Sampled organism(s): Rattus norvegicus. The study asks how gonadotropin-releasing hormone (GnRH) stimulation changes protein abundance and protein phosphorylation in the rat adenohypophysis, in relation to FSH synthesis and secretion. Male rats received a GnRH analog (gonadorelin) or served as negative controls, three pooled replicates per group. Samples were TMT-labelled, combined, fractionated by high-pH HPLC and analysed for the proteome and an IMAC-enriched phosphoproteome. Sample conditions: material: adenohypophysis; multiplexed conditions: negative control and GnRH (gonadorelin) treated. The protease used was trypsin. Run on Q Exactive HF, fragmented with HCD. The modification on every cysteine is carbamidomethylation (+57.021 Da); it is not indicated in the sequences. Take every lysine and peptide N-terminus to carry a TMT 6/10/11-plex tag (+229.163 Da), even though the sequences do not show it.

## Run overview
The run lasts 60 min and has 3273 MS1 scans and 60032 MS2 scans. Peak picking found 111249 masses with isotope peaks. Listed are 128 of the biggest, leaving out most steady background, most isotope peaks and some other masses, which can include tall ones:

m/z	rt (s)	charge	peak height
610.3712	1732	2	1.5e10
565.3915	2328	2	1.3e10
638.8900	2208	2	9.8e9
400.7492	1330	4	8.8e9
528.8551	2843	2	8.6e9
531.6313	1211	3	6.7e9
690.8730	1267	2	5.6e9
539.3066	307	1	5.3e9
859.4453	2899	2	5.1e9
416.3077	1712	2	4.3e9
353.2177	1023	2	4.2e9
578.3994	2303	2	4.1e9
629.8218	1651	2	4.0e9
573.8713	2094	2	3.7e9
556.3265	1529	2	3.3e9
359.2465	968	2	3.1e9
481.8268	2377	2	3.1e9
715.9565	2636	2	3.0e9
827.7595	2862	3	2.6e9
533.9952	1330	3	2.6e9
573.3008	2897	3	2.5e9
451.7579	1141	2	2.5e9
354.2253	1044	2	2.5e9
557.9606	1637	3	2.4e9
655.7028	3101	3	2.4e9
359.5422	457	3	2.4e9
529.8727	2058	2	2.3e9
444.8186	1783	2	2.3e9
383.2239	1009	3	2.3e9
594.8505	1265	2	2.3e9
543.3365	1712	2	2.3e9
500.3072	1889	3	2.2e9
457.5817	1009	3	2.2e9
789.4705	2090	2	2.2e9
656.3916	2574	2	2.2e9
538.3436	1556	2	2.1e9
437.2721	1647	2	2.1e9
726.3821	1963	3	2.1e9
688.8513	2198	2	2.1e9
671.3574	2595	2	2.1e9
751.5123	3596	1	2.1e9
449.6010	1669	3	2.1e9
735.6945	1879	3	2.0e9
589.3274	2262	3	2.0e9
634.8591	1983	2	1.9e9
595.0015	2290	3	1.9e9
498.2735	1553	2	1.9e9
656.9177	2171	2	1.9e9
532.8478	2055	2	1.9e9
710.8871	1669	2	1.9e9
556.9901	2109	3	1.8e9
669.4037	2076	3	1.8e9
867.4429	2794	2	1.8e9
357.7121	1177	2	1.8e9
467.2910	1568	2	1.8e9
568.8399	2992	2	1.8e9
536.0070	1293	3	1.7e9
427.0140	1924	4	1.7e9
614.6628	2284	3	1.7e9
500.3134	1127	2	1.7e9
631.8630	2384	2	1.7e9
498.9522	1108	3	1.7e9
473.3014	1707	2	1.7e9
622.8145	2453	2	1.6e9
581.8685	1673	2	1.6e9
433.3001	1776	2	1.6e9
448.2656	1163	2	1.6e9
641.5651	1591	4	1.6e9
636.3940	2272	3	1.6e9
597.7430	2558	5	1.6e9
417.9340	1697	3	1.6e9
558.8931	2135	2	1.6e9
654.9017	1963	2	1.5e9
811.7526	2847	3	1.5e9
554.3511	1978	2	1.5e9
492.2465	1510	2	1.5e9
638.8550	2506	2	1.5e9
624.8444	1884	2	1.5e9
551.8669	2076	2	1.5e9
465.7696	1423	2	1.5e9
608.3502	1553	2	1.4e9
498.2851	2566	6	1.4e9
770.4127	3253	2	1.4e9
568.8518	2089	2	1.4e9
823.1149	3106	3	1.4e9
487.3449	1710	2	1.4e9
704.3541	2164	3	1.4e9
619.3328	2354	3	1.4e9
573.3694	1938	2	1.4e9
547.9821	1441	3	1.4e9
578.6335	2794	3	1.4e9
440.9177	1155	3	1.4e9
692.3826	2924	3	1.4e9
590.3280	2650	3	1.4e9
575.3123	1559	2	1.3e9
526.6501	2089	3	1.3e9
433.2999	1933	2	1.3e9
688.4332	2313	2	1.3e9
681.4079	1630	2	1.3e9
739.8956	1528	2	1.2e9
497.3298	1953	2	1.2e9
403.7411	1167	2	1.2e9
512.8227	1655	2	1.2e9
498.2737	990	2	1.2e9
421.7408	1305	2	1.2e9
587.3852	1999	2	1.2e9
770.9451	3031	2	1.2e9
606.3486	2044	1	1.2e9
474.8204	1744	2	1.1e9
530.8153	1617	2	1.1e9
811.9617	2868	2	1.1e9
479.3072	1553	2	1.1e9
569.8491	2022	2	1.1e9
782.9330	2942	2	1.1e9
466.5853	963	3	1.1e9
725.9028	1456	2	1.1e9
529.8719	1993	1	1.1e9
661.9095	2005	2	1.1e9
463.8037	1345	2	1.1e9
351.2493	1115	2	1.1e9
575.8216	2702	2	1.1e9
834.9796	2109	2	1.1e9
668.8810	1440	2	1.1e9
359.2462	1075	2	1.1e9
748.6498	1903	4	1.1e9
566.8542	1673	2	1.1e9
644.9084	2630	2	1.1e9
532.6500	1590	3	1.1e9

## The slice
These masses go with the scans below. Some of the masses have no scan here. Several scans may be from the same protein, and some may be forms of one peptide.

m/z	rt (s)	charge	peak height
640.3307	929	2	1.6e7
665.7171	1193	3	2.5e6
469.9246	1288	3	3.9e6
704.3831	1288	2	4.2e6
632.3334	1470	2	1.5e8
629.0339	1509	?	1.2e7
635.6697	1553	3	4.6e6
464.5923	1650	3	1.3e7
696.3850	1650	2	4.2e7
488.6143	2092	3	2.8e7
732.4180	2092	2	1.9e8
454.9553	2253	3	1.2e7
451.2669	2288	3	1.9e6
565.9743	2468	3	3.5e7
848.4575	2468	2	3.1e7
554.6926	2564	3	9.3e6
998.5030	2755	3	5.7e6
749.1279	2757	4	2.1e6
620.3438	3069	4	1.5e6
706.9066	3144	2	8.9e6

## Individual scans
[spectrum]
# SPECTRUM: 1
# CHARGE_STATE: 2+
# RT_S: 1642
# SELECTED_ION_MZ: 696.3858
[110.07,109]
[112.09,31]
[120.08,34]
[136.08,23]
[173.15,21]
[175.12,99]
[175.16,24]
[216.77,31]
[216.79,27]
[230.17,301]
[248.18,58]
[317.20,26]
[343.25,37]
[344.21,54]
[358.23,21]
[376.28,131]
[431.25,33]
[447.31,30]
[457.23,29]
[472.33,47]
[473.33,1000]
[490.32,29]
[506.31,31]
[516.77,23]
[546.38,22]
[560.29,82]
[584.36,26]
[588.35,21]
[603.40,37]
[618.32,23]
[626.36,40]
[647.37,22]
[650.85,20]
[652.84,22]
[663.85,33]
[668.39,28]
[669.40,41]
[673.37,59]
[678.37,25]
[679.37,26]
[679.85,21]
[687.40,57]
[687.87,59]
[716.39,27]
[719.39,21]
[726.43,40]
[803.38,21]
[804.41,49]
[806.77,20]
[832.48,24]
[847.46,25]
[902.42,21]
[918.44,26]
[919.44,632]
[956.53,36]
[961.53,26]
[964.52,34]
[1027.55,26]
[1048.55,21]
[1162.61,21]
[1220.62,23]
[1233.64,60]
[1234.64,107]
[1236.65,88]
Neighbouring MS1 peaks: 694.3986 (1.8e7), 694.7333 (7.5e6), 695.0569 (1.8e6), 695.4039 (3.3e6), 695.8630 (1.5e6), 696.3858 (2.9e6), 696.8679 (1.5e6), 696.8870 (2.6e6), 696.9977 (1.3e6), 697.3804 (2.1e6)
Fragment ions:
y1 376.28
y2 473.33
y3 588.35
y4 719.39
y5 832.48
y6 961.53
y7 1048.55
b1 344.21
b2 431.25
b3 560.29
b4 673.37
b5 804.41
b6 919.44
b6-NH3 902.42
parent-NH3^2 687.87
tag ion 230.17
Candidate: NSELMDPK
How sure: 99%

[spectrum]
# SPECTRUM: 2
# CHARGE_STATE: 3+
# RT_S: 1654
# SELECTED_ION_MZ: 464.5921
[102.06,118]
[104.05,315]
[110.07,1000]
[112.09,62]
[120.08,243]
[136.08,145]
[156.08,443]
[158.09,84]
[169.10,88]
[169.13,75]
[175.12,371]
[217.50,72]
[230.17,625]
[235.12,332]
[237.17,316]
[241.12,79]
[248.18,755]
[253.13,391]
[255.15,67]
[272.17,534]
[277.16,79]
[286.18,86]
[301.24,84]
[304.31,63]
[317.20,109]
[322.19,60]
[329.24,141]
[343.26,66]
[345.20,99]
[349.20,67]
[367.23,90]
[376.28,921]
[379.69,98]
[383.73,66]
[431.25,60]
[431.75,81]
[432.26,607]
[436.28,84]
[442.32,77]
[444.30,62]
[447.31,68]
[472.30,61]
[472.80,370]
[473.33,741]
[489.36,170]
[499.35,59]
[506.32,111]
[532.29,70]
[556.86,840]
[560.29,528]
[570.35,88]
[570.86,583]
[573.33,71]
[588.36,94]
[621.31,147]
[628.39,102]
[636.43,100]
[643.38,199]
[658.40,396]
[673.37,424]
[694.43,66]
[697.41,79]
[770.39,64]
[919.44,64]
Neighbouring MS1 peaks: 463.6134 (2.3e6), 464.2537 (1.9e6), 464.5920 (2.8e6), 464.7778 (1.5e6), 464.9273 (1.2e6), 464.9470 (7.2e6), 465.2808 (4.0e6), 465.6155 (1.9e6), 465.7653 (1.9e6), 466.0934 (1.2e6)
Same neutral mass as scan 1, at another charge and at about the same time. Shared peaks include that scan's b2, b3, b4, b6, y1, y2 and y3.
Fragment ions:
y1 376.28
y2 473.33
y2^2 237.17
y3 588.36
b2 431.25
b3 560.29
b4 673.37
b6 919.44
a3 532.29
immonium E 102.06
immonium M 104.05
tag ion 230.17
Candidate: NSELMDPK
How sure: 98%

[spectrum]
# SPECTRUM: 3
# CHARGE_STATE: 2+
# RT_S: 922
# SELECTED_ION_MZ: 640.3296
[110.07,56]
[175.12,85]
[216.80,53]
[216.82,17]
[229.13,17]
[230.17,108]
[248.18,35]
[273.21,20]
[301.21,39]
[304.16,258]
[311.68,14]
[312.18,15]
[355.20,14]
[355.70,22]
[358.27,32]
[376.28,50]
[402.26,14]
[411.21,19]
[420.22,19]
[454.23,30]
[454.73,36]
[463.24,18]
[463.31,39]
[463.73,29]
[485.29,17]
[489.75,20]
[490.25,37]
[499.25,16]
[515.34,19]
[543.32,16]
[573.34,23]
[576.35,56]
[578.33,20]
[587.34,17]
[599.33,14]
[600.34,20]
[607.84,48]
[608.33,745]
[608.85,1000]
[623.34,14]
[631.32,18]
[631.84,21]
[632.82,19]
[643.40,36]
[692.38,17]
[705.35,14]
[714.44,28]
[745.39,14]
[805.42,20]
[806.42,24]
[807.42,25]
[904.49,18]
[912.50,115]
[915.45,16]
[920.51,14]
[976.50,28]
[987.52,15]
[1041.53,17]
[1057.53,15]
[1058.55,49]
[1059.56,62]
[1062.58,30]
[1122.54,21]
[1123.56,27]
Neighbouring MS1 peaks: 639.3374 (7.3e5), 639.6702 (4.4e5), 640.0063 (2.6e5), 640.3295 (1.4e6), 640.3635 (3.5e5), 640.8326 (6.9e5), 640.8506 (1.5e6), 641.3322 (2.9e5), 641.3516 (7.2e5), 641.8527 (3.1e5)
Fragment ions:
y1 175.12
y2 304.16
b1 301.21
b2 402.26
b3 515.34
b4 643.40
b5 714.44
b7 976.50
b7-CH4SO 912.50
a1 273.21
parent-CH4SO^2 608.33
tag ion 230.17
Candidate: ATLQAM[+15.9949]DER
How sure: 90%

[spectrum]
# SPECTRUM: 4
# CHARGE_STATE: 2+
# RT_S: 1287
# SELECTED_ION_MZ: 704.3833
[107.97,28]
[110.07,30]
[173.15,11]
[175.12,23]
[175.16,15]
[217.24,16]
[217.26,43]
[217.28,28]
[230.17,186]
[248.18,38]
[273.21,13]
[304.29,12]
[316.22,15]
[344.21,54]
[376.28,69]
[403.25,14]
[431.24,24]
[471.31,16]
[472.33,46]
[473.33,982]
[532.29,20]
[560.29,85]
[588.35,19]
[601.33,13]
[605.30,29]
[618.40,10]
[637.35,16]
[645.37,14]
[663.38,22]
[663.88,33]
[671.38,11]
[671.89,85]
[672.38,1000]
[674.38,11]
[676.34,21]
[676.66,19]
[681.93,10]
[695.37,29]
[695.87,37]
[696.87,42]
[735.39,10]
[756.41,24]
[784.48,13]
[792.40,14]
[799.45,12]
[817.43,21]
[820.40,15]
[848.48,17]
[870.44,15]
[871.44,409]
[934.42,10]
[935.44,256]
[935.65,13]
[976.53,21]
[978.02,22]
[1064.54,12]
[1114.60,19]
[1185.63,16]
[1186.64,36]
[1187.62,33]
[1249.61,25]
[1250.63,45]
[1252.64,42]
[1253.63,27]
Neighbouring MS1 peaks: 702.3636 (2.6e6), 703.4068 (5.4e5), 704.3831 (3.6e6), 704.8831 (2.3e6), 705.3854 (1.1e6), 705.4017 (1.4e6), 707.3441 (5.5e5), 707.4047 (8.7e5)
Compared with scan 1, this peptide measures about 15.99 Da heavier. Shared peaks include that scan's b1, b2, b3, y1, y2 and y3. Shifted by that mass: that scan's b5 to 820.40, b6 to 935.44, y4 to 735.39, y5 to 848.48, y7 to 1064.54.
Fragment ions:
y1 376.28
y2 473.33
y3 588.35
y4 735.39
y5 848.48
y7 1064.54
b1 344.21
b2 431.24
b3 560.29
b5 820.40
b6 935.44
y5-CH4SO 784.48
b5-CH4SO 756.41
b6-CH4SO 871.44
a1 316.22
a2 403.25
a3 532.29
parent-CH4SO^2 672.38
parent-H2O^2 695.37
parent-NH3^2 695.87
tag ion 230.17
Candidate: NSELM[+15.9949]DPK
How sure: 99%

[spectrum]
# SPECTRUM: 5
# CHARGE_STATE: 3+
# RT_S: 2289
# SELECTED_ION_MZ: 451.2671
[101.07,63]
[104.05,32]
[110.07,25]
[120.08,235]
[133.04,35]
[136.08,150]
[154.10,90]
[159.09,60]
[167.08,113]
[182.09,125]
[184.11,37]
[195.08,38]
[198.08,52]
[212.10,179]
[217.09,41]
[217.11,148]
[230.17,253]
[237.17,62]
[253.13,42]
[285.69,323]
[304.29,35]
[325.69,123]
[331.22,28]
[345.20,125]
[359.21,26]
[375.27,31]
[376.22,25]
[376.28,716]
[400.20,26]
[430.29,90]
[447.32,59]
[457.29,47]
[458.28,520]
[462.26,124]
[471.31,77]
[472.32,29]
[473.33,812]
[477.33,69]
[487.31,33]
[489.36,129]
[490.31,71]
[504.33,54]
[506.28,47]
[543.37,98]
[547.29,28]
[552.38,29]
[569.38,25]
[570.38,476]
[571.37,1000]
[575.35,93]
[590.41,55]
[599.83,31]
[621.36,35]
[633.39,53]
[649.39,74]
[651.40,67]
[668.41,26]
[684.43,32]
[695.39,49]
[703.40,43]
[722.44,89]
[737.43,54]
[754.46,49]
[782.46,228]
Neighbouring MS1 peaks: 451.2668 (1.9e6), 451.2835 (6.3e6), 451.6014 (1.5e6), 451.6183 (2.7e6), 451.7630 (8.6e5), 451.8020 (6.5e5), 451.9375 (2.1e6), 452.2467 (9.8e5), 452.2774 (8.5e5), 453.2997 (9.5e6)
Fragment ions:
y1 376.28
y2 489.36
y3 649.39
b1 331.22
b2 462.26
b3 575.35
b4 703.40
immonium Q 101.07
immonium M 104.05
immonium C(cam) 133.04
tag ion 230.17
Candidate: TMLQCLK
How sure: 98%

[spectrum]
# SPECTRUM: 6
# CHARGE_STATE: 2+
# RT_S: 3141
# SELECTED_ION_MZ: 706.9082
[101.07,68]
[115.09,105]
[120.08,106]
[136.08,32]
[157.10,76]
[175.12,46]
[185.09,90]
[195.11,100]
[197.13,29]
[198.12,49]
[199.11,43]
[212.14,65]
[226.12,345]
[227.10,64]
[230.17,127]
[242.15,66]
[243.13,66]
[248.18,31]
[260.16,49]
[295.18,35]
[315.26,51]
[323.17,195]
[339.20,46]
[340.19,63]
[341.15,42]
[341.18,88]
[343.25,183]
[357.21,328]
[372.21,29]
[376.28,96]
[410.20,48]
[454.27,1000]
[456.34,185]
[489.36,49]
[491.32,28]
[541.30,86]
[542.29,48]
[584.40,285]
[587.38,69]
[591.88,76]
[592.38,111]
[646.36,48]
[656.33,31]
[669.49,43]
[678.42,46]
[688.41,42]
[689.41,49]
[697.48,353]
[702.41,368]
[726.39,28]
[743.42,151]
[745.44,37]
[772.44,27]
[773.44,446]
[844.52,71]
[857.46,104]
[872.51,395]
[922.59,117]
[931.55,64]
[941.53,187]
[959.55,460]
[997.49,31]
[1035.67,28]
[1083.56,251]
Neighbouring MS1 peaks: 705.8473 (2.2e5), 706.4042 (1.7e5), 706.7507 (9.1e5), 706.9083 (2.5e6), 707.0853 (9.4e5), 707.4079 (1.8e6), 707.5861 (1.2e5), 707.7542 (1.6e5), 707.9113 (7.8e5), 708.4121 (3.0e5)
Fragment ions:
y2 260.16
y3 357.21
y4 454.27
y5 541.30
b1 343.25
b2 456.34
b3 587.38
b4 702.41
b5 773.44
b6 872.51
b7 959.55
y2-H2O 242.15
y2-NH3 243.13
y3-H2O 339.20
y3-NH3 340.19
b7-H2O 941.53
a1 315.26
a6 844.52
a7 931.55
internal SP-CO 157.10
internal SP 185.09
internal PP 195.11
internal PQ-CO 198.12
internal PQ 226.12
internal PPQ 323.17
internal SPPQ 410.20
immonium Q 101.07
tag ion 230.17
Candidate: ILMDAVSPPQI
How sure: 99%

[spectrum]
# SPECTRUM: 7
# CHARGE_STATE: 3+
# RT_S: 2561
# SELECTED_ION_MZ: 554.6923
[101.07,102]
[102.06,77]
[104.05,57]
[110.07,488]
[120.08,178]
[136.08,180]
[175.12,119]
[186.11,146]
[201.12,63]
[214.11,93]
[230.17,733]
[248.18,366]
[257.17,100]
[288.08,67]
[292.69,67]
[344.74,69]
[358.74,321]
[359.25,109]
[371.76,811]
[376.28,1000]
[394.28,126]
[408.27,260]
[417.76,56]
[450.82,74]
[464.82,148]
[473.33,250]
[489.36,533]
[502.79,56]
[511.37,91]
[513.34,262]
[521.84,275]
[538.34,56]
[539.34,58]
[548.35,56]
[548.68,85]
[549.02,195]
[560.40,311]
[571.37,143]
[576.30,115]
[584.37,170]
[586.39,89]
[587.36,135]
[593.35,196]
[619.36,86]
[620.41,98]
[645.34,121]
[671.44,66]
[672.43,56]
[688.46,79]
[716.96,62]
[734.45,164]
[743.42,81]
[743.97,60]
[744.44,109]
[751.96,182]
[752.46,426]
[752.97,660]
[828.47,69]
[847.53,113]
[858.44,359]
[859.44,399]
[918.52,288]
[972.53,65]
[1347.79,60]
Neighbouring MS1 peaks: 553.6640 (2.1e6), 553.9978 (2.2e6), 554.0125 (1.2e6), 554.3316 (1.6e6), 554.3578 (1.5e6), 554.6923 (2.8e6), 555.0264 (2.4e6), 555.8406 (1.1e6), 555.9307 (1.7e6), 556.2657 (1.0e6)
Fragment ions:
y1 376.28
y2 489.36
y3 620.41
y4 734.45
y5 847.53
b2^2 358.74
b3^2 408.27
b4^2 464.82
b5^2 521.84
b6^2 587.36
y1-NH3 359.25
parent-NH3^3 549.02
immonium E 102.06
immonium M 104.05
tag ion 230.17
Candidate: KEVLNMLK
How sure: 99%

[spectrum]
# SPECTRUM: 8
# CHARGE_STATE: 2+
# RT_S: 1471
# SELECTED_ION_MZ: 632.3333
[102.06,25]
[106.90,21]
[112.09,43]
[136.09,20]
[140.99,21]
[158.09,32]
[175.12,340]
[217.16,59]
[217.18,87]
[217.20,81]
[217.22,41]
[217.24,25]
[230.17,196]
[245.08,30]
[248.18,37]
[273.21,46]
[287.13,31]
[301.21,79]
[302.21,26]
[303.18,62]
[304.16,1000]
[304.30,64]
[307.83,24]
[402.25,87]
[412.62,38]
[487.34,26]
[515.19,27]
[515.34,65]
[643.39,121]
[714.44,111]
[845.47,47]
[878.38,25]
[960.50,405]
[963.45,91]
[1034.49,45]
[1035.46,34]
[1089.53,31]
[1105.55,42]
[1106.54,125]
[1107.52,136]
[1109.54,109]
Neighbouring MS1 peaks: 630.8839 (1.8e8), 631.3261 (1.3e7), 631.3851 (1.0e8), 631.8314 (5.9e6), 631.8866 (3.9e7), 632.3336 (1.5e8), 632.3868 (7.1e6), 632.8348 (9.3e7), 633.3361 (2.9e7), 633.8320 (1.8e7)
Against scan 3, the neutral mass is about 15.99 Da lighter. The peaks in common include that scan's b1, b2, b3, b4, b5, y1 and y2. Moved by the same mass: scan 3's b7 to 960.50.
Fragment ions:
y1 175.12
y2 304.16
y8 963.45
b1 301.21
b2 402.25
b3 515.34
b4 643.39
b5 714.44
b6 845.47
b7 960.50
b8 1089.53
y1-NH3 158.09
y2-NH3 287.13
a1 273.21
a3 487.34
internal DE 245.08
immonium E 102.06
immonium R-NH3 112.09
tag ion 230.17
Candidate: ATLQAMDER
How sure: 99%

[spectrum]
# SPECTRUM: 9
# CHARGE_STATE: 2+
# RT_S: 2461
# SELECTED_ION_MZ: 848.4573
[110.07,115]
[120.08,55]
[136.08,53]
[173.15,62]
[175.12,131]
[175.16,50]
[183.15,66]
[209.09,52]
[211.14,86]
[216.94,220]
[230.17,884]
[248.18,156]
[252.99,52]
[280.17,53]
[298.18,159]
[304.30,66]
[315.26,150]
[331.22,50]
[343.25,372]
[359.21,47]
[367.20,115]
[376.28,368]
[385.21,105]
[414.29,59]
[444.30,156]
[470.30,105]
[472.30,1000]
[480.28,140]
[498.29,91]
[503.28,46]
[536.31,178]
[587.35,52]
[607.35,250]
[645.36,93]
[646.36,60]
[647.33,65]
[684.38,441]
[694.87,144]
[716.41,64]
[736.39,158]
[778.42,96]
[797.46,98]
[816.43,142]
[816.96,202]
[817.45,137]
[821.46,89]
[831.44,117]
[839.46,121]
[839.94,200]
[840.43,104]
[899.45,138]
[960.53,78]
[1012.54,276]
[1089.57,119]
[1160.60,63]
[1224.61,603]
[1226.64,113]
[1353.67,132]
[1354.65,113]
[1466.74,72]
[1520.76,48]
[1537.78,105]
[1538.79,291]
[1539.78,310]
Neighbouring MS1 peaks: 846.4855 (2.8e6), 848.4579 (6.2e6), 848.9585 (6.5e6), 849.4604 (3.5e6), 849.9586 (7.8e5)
Fragment ions:
y1 376.28
y2 536.31
y3 607.35
y4 736.39
y5 899.45
y6 1012.54
y8 1224.61
y9 1353.67
b1 343.25
b2 472.30
b4 684.38
b5 797.46
b6 960.53
b7 1089.57
b8 1160.60
a1 315.26
a2 444.30
parent-H2O^2 839.46
parent-NH3^2 839.94
immonium Y 136.08
tag ion 230.17
Candidate: LEPDLYEACK
How sure: 99%

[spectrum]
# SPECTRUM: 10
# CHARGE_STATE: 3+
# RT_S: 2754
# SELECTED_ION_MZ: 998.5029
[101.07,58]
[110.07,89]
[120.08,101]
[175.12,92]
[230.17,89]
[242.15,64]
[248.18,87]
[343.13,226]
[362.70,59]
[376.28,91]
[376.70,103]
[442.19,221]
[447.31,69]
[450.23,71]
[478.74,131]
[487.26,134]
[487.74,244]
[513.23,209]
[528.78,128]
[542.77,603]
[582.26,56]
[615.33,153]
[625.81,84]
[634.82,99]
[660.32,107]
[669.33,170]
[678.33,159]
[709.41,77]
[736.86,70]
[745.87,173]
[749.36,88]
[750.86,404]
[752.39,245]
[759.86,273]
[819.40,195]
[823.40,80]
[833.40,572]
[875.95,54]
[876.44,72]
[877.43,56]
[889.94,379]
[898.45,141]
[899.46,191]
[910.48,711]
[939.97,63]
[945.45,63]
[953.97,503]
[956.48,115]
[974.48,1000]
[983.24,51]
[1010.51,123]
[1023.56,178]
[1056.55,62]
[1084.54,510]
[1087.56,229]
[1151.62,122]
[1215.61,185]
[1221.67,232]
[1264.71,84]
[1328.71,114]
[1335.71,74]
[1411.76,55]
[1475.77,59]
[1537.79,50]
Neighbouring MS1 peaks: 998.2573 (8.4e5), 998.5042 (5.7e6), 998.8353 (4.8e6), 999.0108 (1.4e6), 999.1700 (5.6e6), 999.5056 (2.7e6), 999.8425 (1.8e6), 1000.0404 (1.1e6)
Fragment ions:
y1 175.12
y5 678.33
y6 749.36
y7 877.43
y8 974.48
y8^2 487.74
y9 1087.56
y10 1215.61
y11 1328.71
y12 1475.77
b3 615.33
b4 752.39
b4^2 376.70
b5 899.46
b5^2 450.23
b6 956.48
b6^2 478.74
b7 1084.54
b7^2 542.77
b9^2 634.82
b11^2 759.86
b12^2 833.40
b13^2 889.94
b14^2 953.97
b15^2 1010.51
y5-H2O 660.32
y8-CH4SO 910.48
y9-CH4SO 1023.56
y10-CH4SO 1151.62
y11-CH4SO 1264.71
y12-CH4SO 1411.76
b9-H2O^2 625.81
b10-H2O^2 669.33
b11-H2O^2 750.86
b14-NH3^2 945.45
a7 1056.55
internal LQ 242.15
internal PSSYF 582.26
immonium Q 101.07
immonium H 110.07
immonium F 120.08
tag ion 230.17
Candidate: EQQHFGQPSSYFLQLPQAM[+15.9949]ELNR
How sure: 99%

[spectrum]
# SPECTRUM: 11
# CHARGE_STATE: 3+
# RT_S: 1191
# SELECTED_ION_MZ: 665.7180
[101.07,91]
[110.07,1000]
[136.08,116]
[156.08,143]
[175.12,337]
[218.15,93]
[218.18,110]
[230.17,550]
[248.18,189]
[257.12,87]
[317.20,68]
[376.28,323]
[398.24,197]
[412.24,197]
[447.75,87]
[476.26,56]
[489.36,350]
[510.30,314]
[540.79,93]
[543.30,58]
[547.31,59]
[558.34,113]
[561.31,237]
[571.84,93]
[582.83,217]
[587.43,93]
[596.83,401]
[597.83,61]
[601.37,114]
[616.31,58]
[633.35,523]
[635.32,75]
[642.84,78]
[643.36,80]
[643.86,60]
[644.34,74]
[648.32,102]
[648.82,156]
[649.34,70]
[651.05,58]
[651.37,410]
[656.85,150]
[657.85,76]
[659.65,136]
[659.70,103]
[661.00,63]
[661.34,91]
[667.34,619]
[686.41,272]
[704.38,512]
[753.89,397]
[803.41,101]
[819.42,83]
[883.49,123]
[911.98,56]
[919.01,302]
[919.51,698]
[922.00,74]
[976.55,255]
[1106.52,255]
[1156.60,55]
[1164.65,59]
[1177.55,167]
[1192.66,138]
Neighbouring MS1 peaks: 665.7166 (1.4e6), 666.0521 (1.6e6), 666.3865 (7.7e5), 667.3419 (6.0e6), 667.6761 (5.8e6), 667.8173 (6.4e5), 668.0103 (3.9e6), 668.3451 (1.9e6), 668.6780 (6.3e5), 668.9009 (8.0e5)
Fragment ions:
y1 376.28
y2 489.36
y7 976.55
b1 317.20
b6^2 510.30
b11^2 753.89
tag ion 230.17
Candidate: SGNSSKPSSTDLK
How sure: 90%

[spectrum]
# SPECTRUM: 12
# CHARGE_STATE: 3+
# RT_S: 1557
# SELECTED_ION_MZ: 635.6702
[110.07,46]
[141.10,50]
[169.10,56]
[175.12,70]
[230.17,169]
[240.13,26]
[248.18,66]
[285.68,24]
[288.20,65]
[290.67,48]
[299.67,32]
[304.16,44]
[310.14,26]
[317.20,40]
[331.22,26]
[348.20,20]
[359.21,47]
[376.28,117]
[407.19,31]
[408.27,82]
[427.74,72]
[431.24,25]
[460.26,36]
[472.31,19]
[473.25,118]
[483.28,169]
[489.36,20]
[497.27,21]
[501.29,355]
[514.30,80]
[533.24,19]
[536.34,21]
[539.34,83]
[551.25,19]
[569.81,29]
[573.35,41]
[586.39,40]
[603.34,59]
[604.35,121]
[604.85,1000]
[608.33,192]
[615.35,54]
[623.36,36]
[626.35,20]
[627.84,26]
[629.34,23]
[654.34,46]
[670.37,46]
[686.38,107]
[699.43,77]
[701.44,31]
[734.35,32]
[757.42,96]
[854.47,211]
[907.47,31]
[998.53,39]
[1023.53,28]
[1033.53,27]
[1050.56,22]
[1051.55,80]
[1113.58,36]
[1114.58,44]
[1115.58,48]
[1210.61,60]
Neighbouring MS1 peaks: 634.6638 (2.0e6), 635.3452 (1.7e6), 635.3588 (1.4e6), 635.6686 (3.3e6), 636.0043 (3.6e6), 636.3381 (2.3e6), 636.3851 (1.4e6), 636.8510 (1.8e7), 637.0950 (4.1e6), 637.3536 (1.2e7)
Fragment ions:
y1 175.12
y2 288.20
y4 514.30
y5 615.35
y6 686.38
y7 757.42
y8 854.47
y8^2 427.74
y10 998.53
y12 1210.61
y13^2 654.34
b1 317.20
b3 501.29
b7 907.47
y4-NH3 497.27
b3-H2O 483.28
internal PAA 240.13
internal PPD 310.14
internal PPPD 407.19
tag ion 230.17
Candidate: SPSPPPDGSPAATPEIR
How sure: 99%

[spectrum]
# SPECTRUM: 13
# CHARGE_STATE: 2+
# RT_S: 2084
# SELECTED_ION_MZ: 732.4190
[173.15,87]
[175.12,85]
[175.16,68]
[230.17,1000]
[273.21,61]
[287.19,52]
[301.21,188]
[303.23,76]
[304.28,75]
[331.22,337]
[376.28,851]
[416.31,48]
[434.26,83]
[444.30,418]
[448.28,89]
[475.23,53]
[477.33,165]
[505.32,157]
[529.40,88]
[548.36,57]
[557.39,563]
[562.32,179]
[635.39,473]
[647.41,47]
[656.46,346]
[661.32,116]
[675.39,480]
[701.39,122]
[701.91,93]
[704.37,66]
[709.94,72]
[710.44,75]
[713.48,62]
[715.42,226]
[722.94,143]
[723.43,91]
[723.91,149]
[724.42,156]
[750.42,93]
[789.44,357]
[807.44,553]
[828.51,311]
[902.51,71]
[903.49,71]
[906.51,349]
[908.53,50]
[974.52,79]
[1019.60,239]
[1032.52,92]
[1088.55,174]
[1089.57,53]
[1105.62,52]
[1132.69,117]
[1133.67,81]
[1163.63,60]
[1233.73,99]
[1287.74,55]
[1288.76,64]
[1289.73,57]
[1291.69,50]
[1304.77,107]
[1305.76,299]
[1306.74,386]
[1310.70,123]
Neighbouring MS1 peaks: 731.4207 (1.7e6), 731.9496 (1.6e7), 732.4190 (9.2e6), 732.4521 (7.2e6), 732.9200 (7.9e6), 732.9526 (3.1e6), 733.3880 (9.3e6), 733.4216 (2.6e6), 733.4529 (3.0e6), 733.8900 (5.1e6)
Fragment ions:
y1 376.28
y6 902.51
y8 1163.63
b1 301.21
b2 448.28
b3 562.32
b4 675.39
b5 789.44
b8 1088.55
a1 273.21
a4 647.41
parent-NH3^2 723.91
tag ion 230.17
Candidate: AFNINPSDK
How sure: 99%

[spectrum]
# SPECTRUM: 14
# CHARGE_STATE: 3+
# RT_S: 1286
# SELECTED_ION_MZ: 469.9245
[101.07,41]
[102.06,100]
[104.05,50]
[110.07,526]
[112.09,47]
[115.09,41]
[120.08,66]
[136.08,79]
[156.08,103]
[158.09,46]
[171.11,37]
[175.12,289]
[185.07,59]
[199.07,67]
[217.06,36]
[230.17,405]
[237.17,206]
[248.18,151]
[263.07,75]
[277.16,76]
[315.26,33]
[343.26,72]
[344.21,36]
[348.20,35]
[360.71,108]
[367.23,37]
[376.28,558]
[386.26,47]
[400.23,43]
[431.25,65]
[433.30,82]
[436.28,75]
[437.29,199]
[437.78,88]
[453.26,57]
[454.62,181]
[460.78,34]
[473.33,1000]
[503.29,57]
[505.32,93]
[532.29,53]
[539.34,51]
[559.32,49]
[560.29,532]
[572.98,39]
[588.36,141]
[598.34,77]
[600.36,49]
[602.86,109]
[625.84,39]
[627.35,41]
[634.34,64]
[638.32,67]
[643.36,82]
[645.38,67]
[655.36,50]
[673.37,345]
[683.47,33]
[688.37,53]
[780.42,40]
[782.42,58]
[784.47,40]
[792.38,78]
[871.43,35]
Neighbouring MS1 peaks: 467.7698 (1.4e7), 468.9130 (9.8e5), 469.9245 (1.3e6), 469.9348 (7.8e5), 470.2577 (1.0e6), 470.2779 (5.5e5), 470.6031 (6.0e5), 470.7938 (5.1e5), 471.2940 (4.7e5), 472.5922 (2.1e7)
Same neutral mass as scan 4, in a different charge state and at about the same time. Recurring here: that scan's b1, b3, y1, y2 and y3.
Fragment ions:
y1 376.28
y2 473.33
y2^2 237.17
y3 588.36
b1 344.21
b3 560.29
b4 673.37
y5-CH4SO 784.47
b4-H2O 655.36
a3 532.29
a4 645.38
immonium E 102.06
immonium M 104.05
tag ion 230.17
Candidate: NSELM[+15.9949]DPK
How sure: 99%

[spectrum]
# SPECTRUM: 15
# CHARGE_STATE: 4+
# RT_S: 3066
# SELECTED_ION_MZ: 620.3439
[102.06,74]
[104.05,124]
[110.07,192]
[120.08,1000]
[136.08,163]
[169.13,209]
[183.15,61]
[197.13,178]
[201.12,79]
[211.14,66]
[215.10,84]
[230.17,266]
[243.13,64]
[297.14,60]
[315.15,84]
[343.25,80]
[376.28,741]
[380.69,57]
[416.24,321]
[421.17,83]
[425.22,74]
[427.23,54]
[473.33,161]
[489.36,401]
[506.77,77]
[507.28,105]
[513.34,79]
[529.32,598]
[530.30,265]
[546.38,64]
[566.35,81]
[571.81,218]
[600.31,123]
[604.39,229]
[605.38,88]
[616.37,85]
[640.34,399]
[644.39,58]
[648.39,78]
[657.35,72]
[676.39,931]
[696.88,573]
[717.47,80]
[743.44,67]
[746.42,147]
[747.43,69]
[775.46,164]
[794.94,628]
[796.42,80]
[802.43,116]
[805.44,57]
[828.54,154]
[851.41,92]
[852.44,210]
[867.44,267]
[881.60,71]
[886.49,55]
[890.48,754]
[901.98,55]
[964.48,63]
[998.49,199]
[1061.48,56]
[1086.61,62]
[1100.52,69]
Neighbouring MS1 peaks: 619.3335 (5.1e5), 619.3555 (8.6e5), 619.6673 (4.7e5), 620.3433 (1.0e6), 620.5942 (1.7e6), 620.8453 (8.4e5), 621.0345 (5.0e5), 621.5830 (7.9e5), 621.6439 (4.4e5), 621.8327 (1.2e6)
Fragment ions: -
Candidate: no peptide assigned

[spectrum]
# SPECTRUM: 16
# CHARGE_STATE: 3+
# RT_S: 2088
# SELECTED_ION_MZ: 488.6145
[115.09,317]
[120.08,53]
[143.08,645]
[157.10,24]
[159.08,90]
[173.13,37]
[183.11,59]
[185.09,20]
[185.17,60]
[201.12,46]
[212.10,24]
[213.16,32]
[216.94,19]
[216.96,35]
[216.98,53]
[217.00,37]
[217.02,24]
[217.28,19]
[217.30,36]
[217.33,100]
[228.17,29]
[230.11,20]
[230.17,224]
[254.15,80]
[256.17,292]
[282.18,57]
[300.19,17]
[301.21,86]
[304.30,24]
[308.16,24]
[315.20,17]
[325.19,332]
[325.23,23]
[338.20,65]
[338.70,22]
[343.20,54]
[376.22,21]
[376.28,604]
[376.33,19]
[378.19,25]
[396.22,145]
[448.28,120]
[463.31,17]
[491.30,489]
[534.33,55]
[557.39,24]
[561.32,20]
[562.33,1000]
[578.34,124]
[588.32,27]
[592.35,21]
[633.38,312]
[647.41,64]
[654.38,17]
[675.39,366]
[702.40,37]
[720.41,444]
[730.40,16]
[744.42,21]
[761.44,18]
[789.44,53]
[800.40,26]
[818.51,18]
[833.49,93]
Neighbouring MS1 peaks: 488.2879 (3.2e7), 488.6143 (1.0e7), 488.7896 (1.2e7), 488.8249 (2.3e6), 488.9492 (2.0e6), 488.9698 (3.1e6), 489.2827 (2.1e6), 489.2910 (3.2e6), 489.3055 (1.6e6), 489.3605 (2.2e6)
The same neutral mass as scan 13, in a different charge state and at about the same time. The peaks in common include scan 13's b1, b2, b4, b5 and y1.
Fragment ions:
y1 376.28
y2 491.30
y3 578.34
y4^2 338.20
b1 301.21
b2 448.28
b4 675.39
b5 789.44
a3 534.33
a4 647.41
internal INP 325.19
immonium F 120.08
tag ion 230.17
Candidate: AFNINPSDK
How sure: 99%

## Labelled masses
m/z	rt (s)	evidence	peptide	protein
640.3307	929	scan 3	ATLQAM[+15.9949]DER	Kyat1
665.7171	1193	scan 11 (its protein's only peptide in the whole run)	SGNSSKPSSTDLK	Rab13 (rests on one peptide)
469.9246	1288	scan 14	NSELM[+15.9949]DPK	Glg1
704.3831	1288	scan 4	NSELM[+15.9949]DPK	Glg1
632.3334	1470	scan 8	ATLQAMDER	Kyat1
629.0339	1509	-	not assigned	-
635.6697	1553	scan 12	SPSPPPDGSPAATPEIR	Bin1
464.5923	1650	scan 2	NSELMDPK	Glg1
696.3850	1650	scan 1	NSELMDPK	Glg1
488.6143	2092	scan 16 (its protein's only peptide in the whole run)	AFNINPSDK	Lamp1 (rests on one peptide)
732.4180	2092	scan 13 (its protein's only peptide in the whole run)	AFNINPSDK	Lamp1 (rests on one peptide)
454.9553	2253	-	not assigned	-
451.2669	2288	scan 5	TMLQCLK	Glg1
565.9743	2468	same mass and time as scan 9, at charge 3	LEPDLYEACK	Glg1
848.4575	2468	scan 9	LEPDLYEACK	Glg1
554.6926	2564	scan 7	KEVLNMLK	Glg1
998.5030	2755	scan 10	EQQHFGQPSSYFLQLPQAM[+15.9949]ELNR	Kyat1
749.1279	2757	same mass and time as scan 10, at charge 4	EQQHFGQPSSYFLQLPQAM[+15.9949]ELNR	Kyat1
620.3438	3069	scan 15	not assigned	-
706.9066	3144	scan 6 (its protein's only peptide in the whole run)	ILMDAVSPPQI	Irgm (rests on one peptide)

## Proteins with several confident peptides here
- Scans 1, 2, 4, 5, 7, 9 and 14: 4 peptides of Golgi apparatus protein 1 (Glg1, Q62638). These scans cover residues 810-819, 891-897, 901-908 and 1040-1047 of its 1171 residues.
- Scans 3, 8 and 10: 2 peptides of Kynurenine--oxoglutarate transaminase 1 (Kyat1, Q08415). These scans cover residues 295-317 and 406-414 of its 423 residues.